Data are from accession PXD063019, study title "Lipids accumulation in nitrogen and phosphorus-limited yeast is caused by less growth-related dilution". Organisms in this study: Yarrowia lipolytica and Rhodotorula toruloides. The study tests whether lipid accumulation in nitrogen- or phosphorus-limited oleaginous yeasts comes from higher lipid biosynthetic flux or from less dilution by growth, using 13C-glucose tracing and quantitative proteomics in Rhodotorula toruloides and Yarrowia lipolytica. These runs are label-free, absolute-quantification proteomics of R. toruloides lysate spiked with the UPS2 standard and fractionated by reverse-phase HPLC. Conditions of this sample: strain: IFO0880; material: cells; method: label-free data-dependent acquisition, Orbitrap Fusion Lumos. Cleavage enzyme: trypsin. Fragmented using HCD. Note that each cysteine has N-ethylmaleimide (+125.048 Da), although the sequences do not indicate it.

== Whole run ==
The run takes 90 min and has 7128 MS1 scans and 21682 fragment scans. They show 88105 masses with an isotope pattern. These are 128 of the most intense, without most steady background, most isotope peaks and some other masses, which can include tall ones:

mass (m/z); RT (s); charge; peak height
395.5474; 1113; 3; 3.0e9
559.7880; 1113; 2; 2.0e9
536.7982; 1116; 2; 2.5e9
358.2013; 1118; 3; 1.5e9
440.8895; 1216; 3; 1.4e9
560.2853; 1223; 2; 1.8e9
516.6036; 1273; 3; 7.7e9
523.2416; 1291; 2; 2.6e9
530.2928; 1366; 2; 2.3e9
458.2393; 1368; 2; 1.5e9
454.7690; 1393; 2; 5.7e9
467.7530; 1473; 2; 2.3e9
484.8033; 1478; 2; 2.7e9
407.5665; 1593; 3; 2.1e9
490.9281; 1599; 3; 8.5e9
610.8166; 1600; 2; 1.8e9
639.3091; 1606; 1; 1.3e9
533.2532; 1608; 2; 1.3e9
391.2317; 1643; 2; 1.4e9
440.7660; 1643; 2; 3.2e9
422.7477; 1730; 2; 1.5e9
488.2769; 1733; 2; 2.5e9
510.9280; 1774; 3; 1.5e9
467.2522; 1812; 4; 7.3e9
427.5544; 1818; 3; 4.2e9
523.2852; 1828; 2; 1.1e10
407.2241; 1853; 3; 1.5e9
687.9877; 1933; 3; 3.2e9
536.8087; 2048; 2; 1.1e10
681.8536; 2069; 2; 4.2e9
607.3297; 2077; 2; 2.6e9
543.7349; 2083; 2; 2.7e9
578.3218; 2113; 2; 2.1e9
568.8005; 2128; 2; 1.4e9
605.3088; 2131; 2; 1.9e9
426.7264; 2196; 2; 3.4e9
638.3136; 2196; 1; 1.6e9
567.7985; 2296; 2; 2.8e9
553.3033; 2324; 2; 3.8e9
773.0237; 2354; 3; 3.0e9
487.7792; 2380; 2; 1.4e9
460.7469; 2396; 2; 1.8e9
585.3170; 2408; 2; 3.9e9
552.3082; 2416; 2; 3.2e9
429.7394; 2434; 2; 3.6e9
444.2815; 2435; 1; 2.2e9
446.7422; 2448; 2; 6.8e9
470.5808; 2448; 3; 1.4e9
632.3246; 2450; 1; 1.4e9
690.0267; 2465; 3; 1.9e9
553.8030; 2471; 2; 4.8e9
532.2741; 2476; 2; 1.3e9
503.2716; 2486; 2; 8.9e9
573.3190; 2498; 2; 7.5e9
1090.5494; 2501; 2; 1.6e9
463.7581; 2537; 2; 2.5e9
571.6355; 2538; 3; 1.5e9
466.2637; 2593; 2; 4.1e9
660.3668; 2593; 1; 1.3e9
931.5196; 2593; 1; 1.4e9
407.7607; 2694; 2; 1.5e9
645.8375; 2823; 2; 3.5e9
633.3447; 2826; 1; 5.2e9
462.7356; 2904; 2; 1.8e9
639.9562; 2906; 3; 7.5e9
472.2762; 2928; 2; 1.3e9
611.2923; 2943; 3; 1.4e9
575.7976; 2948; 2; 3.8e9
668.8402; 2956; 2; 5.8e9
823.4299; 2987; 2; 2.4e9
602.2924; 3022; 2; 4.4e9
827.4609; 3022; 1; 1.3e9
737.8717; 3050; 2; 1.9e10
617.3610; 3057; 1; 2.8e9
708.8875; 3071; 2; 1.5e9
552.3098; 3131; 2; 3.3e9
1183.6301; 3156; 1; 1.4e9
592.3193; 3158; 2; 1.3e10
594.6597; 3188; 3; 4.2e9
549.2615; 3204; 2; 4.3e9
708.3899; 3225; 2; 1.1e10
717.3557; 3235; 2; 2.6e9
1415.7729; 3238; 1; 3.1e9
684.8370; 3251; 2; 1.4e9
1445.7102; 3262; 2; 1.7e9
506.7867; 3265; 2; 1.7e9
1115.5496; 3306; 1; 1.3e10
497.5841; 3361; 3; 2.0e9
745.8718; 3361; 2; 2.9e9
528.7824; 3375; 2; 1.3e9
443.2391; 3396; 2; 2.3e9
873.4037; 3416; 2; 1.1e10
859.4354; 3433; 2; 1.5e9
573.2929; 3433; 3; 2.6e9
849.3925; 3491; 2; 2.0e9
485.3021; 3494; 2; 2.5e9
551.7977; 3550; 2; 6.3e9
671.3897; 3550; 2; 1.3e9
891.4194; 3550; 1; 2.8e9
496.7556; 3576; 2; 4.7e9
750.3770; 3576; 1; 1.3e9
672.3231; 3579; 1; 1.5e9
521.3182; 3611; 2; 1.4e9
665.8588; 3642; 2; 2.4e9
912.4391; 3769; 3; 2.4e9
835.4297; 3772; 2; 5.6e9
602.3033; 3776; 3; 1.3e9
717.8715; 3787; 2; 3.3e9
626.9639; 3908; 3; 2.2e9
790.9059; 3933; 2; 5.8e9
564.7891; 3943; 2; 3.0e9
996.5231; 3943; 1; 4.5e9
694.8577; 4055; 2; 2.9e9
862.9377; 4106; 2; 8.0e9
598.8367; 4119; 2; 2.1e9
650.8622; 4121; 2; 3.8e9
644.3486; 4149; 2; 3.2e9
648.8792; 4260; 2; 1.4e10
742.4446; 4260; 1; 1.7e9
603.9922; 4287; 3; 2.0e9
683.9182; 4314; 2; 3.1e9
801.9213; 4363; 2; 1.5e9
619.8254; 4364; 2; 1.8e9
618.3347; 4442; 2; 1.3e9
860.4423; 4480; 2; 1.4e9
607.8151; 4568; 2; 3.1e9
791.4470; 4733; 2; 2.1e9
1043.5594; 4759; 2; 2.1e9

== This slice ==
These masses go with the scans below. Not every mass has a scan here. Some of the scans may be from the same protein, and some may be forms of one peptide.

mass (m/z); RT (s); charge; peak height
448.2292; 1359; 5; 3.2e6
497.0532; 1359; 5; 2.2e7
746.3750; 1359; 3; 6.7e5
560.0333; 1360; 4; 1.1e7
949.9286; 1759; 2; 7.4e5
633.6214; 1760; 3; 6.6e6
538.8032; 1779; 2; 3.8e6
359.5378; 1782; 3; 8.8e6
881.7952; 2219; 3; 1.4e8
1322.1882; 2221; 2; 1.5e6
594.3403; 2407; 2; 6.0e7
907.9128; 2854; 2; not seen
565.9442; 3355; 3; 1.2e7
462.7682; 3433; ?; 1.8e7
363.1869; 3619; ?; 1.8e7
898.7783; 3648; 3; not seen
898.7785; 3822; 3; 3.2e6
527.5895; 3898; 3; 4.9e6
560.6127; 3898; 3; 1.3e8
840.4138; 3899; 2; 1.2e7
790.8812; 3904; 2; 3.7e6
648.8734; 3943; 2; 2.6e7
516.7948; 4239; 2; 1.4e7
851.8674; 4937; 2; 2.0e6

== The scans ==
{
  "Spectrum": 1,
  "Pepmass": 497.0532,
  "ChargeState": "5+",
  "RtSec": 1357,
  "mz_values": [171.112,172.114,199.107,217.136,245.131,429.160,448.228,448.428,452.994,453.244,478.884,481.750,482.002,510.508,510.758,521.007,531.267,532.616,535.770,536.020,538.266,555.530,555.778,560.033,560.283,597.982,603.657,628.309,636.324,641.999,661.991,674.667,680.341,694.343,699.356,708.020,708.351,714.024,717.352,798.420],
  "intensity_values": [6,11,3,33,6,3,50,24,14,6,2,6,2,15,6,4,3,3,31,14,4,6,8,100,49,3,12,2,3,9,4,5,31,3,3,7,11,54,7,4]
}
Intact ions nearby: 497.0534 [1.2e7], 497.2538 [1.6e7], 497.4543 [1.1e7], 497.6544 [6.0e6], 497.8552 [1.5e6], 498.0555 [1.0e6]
Peak identities: 798.42 (y15++), 532.62 (y15+++), 603.66 (y17+++), 642.00 (y18+++), 680.34 (y19+++), 714.02 (y20+++), 448.23 (y21^5), 245.13 (b2+), 217.14 (a2+), 429.16 (internal PTDD), 448.43 (y21^5 isotope)
Ranked matches:
* MLPTDDGRPTTSGGRPQTANRPR - 0.60
From: BY PROTMAP: gi|472580502|gb|EMS18298.1| proton-dependent oligopeptide transporter, POT family [Rhodosporidium toruloides NP11] gi|647402270|emb|CDR48552.1| RHTO0S18e02608g1_1 [Rhodosporidium torulo... (FGENESH: predicted gene_4.30, A0A0K3CBZ2), if the peptide is right

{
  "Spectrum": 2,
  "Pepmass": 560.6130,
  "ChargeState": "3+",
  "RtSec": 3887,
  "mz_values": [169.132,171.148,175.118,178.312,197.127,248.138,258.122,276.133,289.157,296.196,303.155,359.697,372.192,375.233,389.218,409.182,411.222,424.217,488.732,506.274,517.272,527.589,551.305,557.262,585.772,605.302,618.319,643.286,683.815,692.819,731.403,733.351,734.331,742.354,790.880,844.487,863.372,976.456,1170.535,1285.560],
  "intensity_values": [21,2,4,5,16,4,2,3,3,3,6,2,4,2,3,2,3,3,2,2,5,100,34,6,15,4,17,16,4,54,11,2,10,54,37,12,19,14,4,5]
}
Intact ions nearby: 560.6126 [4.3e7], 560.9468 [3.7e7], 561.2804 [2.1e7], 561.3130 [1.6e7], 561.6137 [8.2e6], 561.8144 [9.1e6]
Peak identities: 175.12 (y1+), 375.23 (y3+), 506.27 (y4+), 734.33 (y5+), 863.37 (y6+), 976.46 (y7+), 488.73 (y7++), 557.26 (y8++), 1170.54 (y9+), 585.77 (y9++), 1285.56 (y10+), 643.29 (y10++), 692.82 (y11++), 742.35 (y12++), 790.88 (y13++), 527.59 (y13+++), 197.13 (b2+), 296.20 (b3+), 683.82 (y11-H2O++), 733.35 (y12-H2O++), 169.13 (a2+), 409.18 (internal VDGH), 411.22 (internal PVVD), 605.30 (internal PVVDGH)
Ranked matches:
* VPVVDGHLECMSIR - 0.99
From: Aspartate-semialdehyde dehydrogenase (FGENESH: predicted gene_12.232, A0A0K3CSP2)
Looks chimeric with: QFLLTNLDR, 2+, precursor 560.31. Ions: 276.13 (b2+), 389.22 (b3+), 517.27 (y4+), 618.32 (y5+), 731.40 (y6+), 844.49 (y7+)

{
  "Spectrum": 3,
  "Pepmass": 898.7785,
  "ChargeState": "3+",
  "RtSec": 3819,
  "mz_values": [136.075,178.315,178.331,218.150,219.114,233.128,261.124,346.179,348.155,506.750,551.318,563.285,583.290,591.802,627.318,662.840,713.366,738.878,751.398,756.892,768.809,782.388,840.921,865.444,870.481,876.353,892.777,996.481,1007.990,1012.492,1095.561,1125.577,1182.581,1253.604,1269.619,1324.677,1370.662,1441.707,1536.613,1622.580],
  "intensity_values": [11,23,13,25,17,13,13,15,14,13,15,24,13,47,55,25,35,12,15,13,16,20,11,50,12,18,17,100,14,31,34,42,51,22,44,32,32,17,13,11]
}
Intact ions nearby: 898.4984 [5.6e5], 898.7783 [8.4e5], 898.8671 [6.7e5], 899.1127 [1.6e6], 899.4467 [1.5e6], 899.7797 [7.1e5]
Peak identities: 218.15 (y2+), 551.32 (y5+), 751.40 (y7+), 865.44 (y8+), 996.48 (y9+), 1095.56 (y10+), 1269.62 (y12+), 1370.66 (y13+), 1441.71 (y14+), 346.18 (b3+), 1012.49 (b9+), 506.75 (b9++), 1125.58 (b10+), 563.29 (b10++), 1182.58 (b11+), 591.80 (b11++), 627.32 (b12++), 1324.68 (b13+), 662.84 (b13++), 713.37 (b14++), 756.89 (b15++), 1007.99 (b20++), 583.29 (b11-NH3++), 840.92 (b17-H2O++), 219.11 (a2+), 892.78 (precursor-H2O+++), 136.08 (imm(Y))
Ranked matches:
* M(+15.99)VVLSHNTNIGAATSSVMNAEYAVAK - 0.99
From: Aspartate-semialdehyde dehydrogenase (FGENESH: predicted gene_12.232, A0A0K3CSP2)

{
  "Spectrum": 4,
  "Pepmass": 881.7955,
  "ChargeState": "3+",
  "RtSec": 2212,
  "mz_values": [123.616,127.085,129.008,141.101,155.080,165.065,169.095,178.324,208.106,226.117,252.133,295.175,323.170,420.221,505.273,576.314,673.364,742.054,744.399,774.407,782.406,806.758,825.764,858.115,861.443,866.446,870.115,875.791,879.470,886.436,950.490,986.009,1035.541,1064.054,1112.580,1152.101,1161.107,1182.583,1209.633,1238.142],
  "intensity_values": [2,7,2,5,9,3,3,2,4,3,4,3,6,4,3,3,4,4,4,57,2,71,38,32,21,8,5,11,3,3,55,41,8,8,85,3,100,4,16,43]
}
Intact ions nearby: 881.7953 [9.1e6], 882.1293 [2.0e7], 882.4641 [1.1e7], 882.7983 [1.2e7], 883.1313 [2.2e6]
Peak identities: 886.44 (y8+), 1182.58 (y11+), 782.41 (y14++), 866.45 (y16++), 950.49 (y18++), 986.01 (y19++), 1035.54 (y20++), 1064.05 (y21++), 1112.58 (y22++), 1161.11 (y23++), 1209.63 (y24++), 806.76 (y24+++), 1238.14 (y25++), 825.76 (y25+++), 858.12 (y26+++), 169.10 (b2+), 226.12 (b3+), 323.17 (b4+), 420.22 (b5+), 673.36 (b8+), 744.40 (b9+), 879.47 (b19++), 1152.10 (y23-H2O++), 208.11 (b3-H2O+), 141.10 (a2+), 295.18 (a4+), 875.79 (precursor-H2O+++), 127.09 (internal PG-CO), 155.08 (internal PG), 252.13 (internal PGP)
Ranked matches:
* APGPPPGVAPAPAPQRPAQPPSSQQSR - 0.90
From: non-specific serine/threonine protein kinase (FGENESH: predicted gene_1.793, A0A0K3C8I6)

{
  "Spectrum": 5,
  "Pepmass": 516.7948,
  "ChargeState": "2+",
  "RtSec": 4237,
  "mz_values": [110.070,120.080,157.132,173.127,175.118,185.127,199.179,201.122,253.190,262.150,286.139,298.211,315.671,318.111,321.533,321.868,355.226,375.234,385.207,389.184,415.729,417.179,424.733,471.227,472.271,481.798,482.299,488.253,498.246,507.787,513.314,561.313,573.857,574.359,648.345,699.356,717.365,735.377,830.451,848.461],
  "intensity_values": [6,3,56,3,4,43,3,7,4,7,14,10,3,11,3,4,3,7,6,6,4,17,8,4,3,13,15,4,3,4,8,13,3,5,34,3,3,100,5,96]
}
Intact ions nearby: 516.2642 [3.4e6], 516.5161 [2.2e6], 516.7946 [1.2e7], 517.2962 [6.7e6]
Peak identities: 175.12 (y1+), 262.15 (y2+), 375.23 (y3+), 561.31 (y4+), 648.35 (y5+), 735.38 (y6+), 848.46 (y7+), 424.73 (y7++), 185.13 (b2+), 298.21 (b3+), 472.27 (b5+), 315.67 (y5-H2O++), 717.37 (y6-H2O+), 830.45 (y7-H2O+), 415.73 (y7-H2O++), 157.13 (a2+), 507.79 (precursor-H2O++), 173.13 (internal LS-CO), 201.12 (internal LS)
Ranked matches:
* ALLSSWLSR - 0.99
From: Nucleoporin nup189 (FGENESH: predicted gene_14.92, A0A0K3CTW7)

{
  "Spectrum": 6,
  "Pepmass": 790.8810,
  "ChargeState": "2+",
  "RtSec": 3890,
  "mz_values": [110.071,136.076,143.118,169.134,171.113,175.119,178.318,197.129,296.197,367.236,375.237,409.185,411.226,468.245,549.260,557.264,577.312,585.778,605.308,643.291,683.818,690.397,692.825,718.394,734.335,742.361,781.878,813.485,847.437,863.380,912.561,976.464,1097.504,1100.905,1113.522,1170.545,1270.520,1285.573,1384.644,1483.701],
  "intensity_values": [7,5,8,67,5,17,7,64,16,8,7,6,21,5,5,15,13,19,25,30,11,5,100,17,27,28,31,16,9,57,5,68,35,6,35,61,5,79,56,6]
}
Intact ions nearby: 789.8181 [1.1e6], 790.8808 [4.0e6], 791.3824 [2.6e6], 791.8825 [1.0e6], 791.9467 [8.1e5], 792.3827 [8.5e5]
Relative to scan 2, this peptide measures about 99.07 Da lighter. Recurring here: that scan's y7+, y8++, y9+, y9++, y10+, y10++, y11++ and y12++. Shifted by that mass: scan 2's b3+ to 197.13 (b2+ here).
Peak identities: 175.12 (y1+), 375.24 (y3+), 734.34 (y5+), 863.38 (y6+), 976.46 (y7+), 1113.52 (y8+), 557.26 (y8++), 1170.55 (y9+), 585.78 (y9++), 1285.57 (y10+), 643.29 (y10++), 1384.64 (y11+), 692.83 (y11++), 1483.70 (y12+), 742.36 (y12++), 197.13 (b2+), 296.20 (b3+), 411.23 (b4+), 468.25 (b5+), 605.31 (b6+), 718.39 (b7+), 847.44 (b8+), 683.82 (y11-H2O++), 169.13 (a2+), 577.31 (a6+), 690.40 (a7+), 781.88 (precursor-H2O++), 409.19 (internal VDGH), 110.07 (imm(H))
Ranked matches:
* PVVDGHLECMSIR - 0.99
From: Aspartate-semialdehyde dehydrogenase (FGENESH: predicted gene_12.232, A0A0K3CSP2)

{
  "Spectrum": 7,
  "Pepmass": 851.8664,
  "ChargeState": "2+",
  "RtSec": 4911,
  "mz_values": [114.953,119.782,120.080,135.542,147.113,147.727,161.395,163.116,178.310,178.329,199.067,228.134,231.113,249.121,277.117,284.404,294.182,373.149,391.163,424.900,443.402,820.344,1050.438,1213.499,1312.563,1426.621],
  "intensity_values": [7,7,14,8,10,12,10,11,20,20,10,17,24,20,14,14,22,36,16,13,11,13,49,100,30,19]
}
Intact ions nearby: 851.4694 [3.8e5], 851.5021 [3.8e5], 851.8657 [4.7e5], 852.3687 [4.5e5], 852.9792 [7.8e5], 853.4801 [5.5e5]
Peak identities: -
Ranked matches: no peptide assigned

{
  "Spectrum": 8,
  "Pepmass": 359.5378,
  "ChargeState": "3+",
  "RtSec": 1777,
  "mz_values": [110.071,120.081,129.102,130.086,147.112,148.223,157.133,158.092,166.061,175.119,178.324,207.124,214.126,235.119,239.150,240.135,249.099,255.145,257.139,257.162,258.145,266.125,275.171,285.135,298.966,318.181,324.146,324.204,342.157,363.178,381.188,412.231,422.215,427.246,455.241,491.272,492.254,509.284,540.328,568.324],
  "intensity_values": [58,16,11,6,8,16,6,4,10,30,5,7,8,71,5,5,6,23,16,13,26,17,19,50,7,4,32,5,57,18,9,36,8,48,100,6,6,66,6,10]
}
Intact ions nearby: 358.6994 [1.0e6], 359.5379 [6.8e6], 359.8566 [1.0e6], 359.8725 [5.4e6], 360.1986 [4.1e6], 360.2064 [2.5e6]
Peak identities: 147.11 (y1+), 275.17 (y2+), 412.23 (y3+), 509.28 (y4+), 255.15 (y4++), 285.14 (b2+), 342.16 (b3+), 455.24 (b4+), 568.32 (b5+), 129.10 (y1-H2O+), 130.09 (y1-NH3+), 257.16 (y2-H2O+), 258.15 (y2-NH3+), 491.27 (y4-H2O+), 492.25 (y4-NH3+), 324.15 (b3-H2O+), 257.14 (a2+), 427.25 (a4+), 540.33 (a5+), 207.12 (internal PH-CO), 235.12 (internal PH), 266.13 (internal HQ), 318.18 (internal FGI), 363.18 (internal PHQ), 110.07 (imm(H)), 120.08 (imm(F))
Ranked matches:
* HFGIIPHQK - 0.99
From: Aspartate-semialdehyde dehydrogenase (FGENESH: predicted gene_12.232, A0A0K3CSP2)

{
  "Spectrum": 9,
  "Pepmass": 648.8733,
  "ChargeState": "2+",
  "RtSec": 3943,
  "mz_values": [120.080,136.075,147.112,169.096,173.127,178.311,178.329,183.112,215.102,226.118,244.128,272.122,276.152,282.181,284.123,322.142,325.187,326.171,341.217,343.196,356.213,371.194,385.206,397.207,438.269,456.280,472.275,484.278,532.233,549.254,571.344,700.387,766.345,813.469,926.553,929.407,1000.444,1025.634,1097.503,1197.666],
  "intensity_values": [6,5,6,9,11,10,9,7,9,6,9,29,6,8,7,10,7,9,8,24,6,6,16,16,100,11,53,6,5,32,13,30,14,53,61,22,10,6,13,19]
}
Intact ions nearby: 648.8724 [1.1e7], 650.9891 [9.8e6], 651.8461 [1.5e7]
Peak identities: 147.11 (y1+), 276.15 (y2+), 472.28 (y4+), 571.34 (y5+), 700.39 (y6+), 813.47 (y7+), 926.55 (y8+), 1025.63 (y9+), 1197.67 (y11+), 215.10 (b2+), 272.12 (b3+), 371.19 (b4+), 484.28 (b5+), 244.13 (a3+), 343.20 (a4+), 456.28 (a5+), 326.17 (internal EVP), 385.21 (internal N(+0.98)GVI)
Ranked matches:
* VN(+0.98)GVIIEVPVEK - 0.99
From: Actin cytoskeleton-regulatory complex protein SLA1 (FGENESH: predicted gene_2.249, A0A0K3C6B2)

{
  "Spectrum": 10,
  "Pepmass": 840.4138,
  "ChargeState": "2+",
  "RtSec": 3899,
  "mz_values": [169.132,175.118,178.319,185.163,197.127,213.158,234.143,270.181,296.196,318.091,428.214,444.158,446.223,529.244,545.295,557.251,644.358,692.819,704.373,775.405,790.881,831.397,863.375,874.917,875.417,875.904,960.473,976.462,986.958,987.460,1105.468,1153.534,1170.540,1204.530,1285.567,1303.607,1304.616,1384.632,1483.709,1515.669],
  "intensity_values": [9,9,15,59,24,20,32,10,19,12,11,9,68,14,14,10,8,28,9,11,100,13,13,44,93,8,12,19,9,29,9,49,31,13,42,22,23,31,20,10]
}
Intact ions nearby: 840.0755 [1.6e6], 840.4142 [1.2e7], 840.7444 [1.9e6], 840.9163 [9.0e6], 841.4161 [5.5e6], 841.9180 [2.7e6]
Same neutral mass as scan 2, in a different charge state and at about the same time. Shared peaks include that scan's b3+, y1+, y6+, y7+, y9+, y10+, y11++ and y13++.
Peak identities: 175.12 (y1+), 863.38 (y6+), 976.46 (y7+), 1170.54 (y9+), 1285.57 (y10+), 1384.63 (y11+), 692.82 (y11++), 1483.71 (y12+), 790.88 (y13++), 197.13 (b2+), 296.20 (b3+), 704.37 (b7+), 169.13 (a2+)
Ranked matches:
* VPVVDGHLECMSIR - 0.99
From: Aspartate-semialdehyde dehydrogenase (FGENESH: predicted gene_12.232, A0A0K3CSP2)

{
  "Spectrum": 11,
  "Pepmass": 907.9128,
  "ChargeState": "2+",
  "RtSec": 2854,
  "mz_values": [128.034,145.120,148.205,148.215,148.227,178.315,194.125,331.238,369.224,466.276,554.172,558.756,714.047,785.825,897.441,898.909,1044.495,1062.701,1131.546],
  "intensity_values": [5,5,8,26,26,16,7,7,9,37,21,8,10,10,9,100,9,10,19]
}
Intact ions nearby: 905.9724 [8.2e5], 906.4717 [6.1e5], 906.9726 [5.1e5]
Peak identities: 369.22 (y3+), 466.28 (y4+), 897.44 (y8+), 1131.55 (y10+), 554.17 (b5-NH3+), 898.91 (precursor-H2O++)
Ranked matches:
* QPDDDLSFDSQTPPPR - 0.90
From: Nucleoporin nup189 (FGENESH: predicted gene_14.92, A0A0K3CTW7)

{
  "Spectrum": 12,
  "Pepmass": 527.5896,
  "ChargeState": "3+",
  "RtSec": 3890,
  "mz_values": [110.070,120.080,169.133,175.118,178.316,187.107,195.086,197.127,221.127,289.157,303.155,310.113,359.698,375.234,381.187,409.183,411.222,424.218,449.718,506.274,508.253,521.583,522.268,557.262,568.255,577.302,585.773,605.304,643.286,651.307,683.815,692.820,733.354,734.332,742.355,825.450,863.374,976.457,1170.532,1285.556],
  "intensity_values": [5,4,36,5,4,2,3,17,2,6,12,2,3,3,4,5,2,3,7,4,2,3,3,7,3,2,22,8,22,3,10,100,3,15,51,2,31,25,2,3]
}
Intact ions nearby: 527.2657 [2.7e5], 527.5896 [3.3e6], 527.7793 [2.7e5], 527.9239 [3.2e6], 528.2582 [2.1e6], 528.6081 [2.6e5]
The same neutral mass as scan 6, at another charge and at about the same time. Shared peaks include that scan's y7+, y8++, y9+, y9++, y10+, y10++, y11++ and y12++.
Peak identities: 175.12 (y1+), 375.23 (y3+), 506.27 (y4+), 734.33 (y5+), 863.37 (y6+), 976.46 (y7+), 557.26 (y8++), 1170.53 (y9+), 585.77 (y9++), 1285.56 (y10+), 643.29 (y10++), 692.82 (y11++), 742.36 (y12++), 197.13 (b2+), 411.22 (b4+), 605.30 (b6+), 303.16 (b6++), 359.70 (b7++), 424.22 (b8++), 683.82 (y11-H2O++), 733.35 (y12-H2O++), 169.13 (a2+), 521.58 (precursor-H2O+++), 195.09 (internal GH), 310.11 (internal DGH), 409.18 (internal VDGH), 110.07 (imm(H))
Ranked matches:
* PVVDGHLECMSIR - 0.99
From: Aspartate-semialdehyde dehydrogenase (FGENESH: predicted gene_12.232, A0A0K3CSP2)

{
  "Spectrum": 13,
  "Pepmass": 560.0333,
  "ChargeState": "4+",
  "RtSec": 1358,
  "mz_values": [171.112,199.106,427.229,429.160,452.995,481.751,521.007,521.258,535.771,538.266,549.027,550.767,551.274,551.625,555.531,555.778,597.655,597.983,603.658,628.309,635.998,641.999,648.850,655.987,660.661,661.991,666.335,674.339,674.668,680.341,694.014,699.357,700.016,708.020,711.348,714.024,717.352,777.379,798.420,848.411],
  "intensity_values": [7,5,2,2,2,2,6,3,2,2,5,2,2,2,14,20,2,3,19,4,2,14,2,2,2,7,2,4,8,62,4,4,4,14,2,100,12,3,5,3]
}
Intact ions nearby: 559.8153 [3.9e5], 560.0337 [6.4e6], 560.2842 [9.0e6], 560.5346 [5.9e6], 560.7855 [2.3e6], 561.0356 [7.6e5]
Peak identities: 648.85 (y12++), 798.42 (y15++), 603.66 (y17+++), 642.00 (y18+++), 481.75 (y18++++), 680.34 (y19+++), 714.02 (y20+++), 535.77 (y20++++), 199.11 (b2+), 429.16 (b4+), 848.41 (b17++), 655.99 (b19+++), 171.11 (a2+), 555.53 (precursor-H2O++++), 555.78 (precursor-NH3++++)
Ranked matches:
* PTDDGRPTTSGGRPQTANRPR - 0.90
From: BY PROTMAP: gi|472580502|gb|EMS18298.1| proton-dependent oligopeptide transporter, POT family [Rhodosporidium toruloides NP11] gi|647402270|emb|CDR48552.1| RHTO0S18e02608g1_1 [Rhodosporidium torulo... (FGENESH: predicted gene_4.30, A0A0K3CBZ2)

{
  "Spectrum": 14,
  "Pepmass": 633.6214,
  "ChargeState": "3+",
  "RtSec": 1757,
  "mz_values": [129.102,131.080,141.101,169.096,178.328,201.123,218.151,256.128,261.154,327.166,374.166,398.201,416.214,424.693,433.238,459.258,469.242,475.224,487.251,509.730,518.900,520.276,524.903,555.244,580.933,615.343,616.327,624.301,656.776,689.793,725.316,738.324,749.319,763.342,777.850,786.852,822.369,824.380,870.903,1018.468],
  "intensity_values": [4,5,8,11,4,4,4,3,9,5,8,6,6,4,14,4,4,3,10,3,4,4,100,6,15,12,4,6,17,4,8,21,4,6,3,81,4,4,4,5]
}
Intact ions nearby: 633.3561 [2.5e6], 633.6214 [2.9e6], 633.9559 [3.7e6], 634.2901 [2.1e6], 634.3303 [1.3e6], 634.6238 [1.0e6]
Peak identities: 261.15 (y2+), 131.08 (y2++), 725.32 (y6+), 824.38 (y7+), 1018.47 (y9+), 509.73 (y9++), 689.79 (y13++), 738.32 (y14++), 786.85 (y15++), 822.37 (y16++), 870.90 (y17++), 580.93 (y17+++), 256.13 (b3+), 327.17 (b4+), 129.10 (y1-H2O+), 777.85 (y15-H2O++), 555.24 (internal PPGSTN(+0.98))
Ranked matches:
* SAPAPPGSTN(+0.98)GHVYDADNK - 0.90
From: non-specific serine/threonine protein kinase (FGENESH: predicted gene_1.793, A0A0K3C8I6)

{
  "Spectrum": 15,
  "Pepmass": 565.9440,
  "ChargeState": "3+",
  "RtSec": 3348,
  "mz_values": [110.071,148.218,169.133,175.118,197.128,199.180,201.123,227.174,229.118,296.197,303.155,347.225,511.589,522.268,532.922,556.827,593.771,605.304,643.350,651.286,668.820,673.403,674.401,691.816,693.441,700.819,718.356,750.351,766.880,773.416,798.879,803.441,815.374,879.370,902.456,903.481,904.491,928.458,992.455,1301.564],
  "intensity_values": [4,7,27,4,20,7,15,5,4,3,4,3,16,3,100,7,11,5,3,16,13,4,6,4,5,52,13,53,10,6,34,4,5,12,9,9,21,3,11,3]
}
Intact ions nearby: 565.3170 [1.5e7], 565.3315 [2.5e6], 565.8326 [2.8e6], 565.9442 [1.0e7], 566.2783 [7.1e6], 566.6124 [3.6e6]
Against scan 2, the neutral mass is about 15.99 Da heavier. Recurring here: that scan's b2+, b3+ and y1+. Moved by the same mass, divided by the ion's charge: that scan's y4+ to 522.27, y6+ to 879.37, y7+ to 992.46, y9++ to 593.77, y10+ to 1301.56.
Peak identities: 175.12 (y1+), 522.27 (y4+), 879.37 (y6+), 992.46 (y7+), 593.77 (y9++), 1301.56 (y10+), 651.29 (y10++), 700.82 (y11++), 750.35 (y12++), 798.88 (y13++), 532.92 (y13+++), 197.13 (b2+), 296.20 (b3+), 815.37 (y6-CH4SO+), 928.46 (y7-CH4SO+), 668.82 (y11-CH4SO++), 691.82 (y11-H2O++), 718.36 (y12-CH4SO++), 766.88 (y13-CH4SO++), 169.13 (a2+), 201.12 (internal SI), 605.30 (internal PVVDGH), 110.07 (imm(H))
Ranked matches:
* VPVVDGHLECM(+15.99)SIR - 0.99
From: Aspartate-semialdehyde dehydrogenase (FGENESH: predicted gene_12.232, A0A0K3CSP2)

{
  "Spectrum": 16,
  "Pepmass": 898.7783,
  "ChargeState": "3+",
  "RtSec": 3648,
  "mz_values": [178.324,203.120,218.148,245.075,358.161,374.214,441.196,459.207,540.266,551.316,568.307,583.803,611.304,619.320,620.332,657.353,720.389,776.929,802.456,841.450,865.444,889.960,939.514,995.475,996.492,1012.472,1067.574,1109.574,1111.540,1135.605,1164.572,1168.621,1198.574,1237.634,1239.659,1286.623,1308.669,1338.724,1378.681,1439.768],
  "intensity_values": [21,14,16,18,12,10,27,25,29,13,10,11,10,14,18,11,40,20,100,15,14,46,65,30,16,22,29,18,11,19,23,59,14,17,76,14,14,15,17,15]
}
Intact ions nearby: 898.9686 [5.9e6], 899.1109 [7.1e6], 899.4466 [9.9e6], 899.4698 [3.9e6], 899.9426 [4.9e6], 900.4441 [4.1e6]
Same precursor as scan 3, but 3 min earlier. A modification may sit on another residue here, which would move the fragments between the two sites. Recurring here: that scan's y2+, y5+ and y8+.
Peak identities: 218.15 (y2+), 551.32 (y5+), 865.44 (y8+), 1012.47 (y9+), 1111.54 (y10+), 1198.57 (y11+), 996.49 (b9+), 1109.57 (b10+), 583.80 (b11++), 1237.63 (b12+), 619.32 (b12++), 1308.67 (b13+), 203.12 (a2+)
Ranked matches:
* MVVLSHNTNIGAATSSVM(+15.99)NAEYAVAK - 0.90
From: Aspartate-semialdehyde dehydrogenase (FGENESH: predicted gene_12.232, A0A0K3CSP2)

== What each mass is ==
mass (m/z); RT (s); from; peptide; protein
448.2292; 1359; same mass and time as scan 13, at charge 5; PTDDGRPTTSGGRPQTANRPR; BY PROTMAP: gi|472580502|gb|EMS18298.1| proton-dependent oligopeptide transporter, POT family [Rhodosporidium toruloides NP11] gi|647402270|emb|CDR48552.1| RHTO0S18e02608g1_1 [Rhodosporidium torulo... (A0A0K3CBZ2)
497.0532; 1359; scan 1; MLPTDDGRPTTSGGRPQTANRPR (uncertain); BY PROTMAP: gi|472580502|gb|EMS18298.1| proton-dependent oligopeptide transporter, POT family [Rhodosporidium toruloides NP11] gi|647402270|emb|CDR48552.1| RHTO0S18e02608g1_1 [Rhodosporidium torulo... (A0A0K3CBZ2), if the peptide is right
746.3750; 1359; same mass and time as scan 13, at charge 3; PTDDGRPTTSGGRPQTANRPR; BY PROTMAP: gi|472580502|gb|EMS18298.1| proton-dependent oligopeptide transporter, POT family [Rhodosporidium toruloides NP11] gi|647402270|emb|CDR48552.1| RHTO0S18e02608g1_1 [Rhodosporidium torulo... (A0A0K3CBZ2)
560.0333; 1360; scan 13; PTDDGRPTTSGGRPQTANRPR; BY PROTMAP: gi|472580502|gb|EMS18298.1| proton-dependent oligopeptide transporter, POT family [Rhodosporidium toruloides NP11] gi|647402270|emb|CDR48552.1| RHTO0S18e02608g1_1 [Rhodosporidium torulo... (A0A0K3CBZ2)
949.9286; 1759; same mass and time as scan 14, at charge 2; SAPAPPGSTN(+0.98)GHVYDADNK; non-specific serine/threonine protein kinase (A0A0K3C8I6)
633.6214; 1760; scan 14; SAPAPPGSTN(+0.98)GHVYDADNK; non-specific serine/threonine protein kinase (A0A0K3C8I6)
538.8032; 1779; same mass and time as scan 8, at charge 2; HFGIIPHQK; Aspartate-semialdehyde dehydrogenase (A0A0K3CSP2)
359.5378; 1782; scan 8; HFGIIPHQK; Aspartate-semialdehyde dehydrogenase (A0A0K3CSP2)
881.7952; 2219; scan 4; APGPPPGVAPAPAPQRPAQPPSSQQSR; non-specific serine/threonine protein kinase (A0A0K3C8I6)
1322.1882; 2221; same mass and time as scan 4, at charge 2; APGPPPGVAPAPAPQRPAQPPSSQQSR; non-specific serine/threonine protein kinase (A0A0K3C8I6)
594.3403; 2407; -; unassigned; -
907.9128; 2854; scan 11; QPDDDLSFDSQTPPPR; Nucleoporin nup189 (A0A0K3CTW7)
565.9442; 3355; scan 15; VPVVDGHLECM(+15.99)SIR; Aspartate-semialdehyde dehydrogenase (A0A0K3CSP2)
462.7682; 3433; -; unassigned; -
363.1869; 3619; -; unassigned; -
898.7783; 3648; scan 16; MVVLSHNTNIGAATSSVM(+15.99)NAEYAVAK; Aspartate-semialdehyde dehydrogenase (A0A0K3CSP2)
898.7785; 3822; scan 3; M(+15.99)VVLSHNTNIGAATSSVMNAEYAVAK; Aspartate-semialdehyde dehydrogenase (A0A0K3CSP2)
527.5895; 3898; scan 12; PVVDGHLECMSIR; Aspartate-semialdehyde dehydrogenase (A0A0K3CSP2)
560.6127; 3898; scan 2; VPVVDGHLECMSIR; Aspartate-semialdehyde dehydrogenase (A0A0K3CSP2)
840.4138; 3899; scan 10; VPVVDGHLECMSIR; Aspartate-semialdehyde dehydrogenase (A0A0K3CSP2)
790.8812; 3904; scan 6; PVVDGHLECMSIR; Aspartate-semialdehyde dehydrogenase (A0A0K3CSP2)
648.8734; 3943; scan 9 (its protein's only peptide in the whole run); VN(+0.98)GVIIEVPVEK; Actin cytoskeleton-regulatory complex protein SLA1 (A0A0K3C6B2) (rests on one peptide)
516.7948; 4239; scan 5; ALLSSWLSR; Nucleoporin nup189 (A0A0K3CTW7)
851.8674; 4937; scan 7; unassigned; -

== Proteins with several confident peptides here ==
- Scans 2, 3, 6, 8, 10, 12, 15 and 16: 4 peptides of Aspartate-semialdehyde dehydrogenase (FGENESH: predicted gene_12.232, A0A0K3CSP2). These scans cover residues 131-139, 248-261 and 335-360 of its 363 residues.
- Scans 4 and 14: 2 peptides of non-specific serine/threonine protein kinase (FGENESH: predicted gene_1.793, A0A0K3C8I6). These scans cover residues 213-231 and 609-635 of its 1069 residues.
- Scans 5 and 11: 2 peptides of Nucleoporin nup189 (FGENESH: predicted gene_14.92, A0A0K3CTW7). These scans cover residues 118-133 and 432-440 of its 982 residues.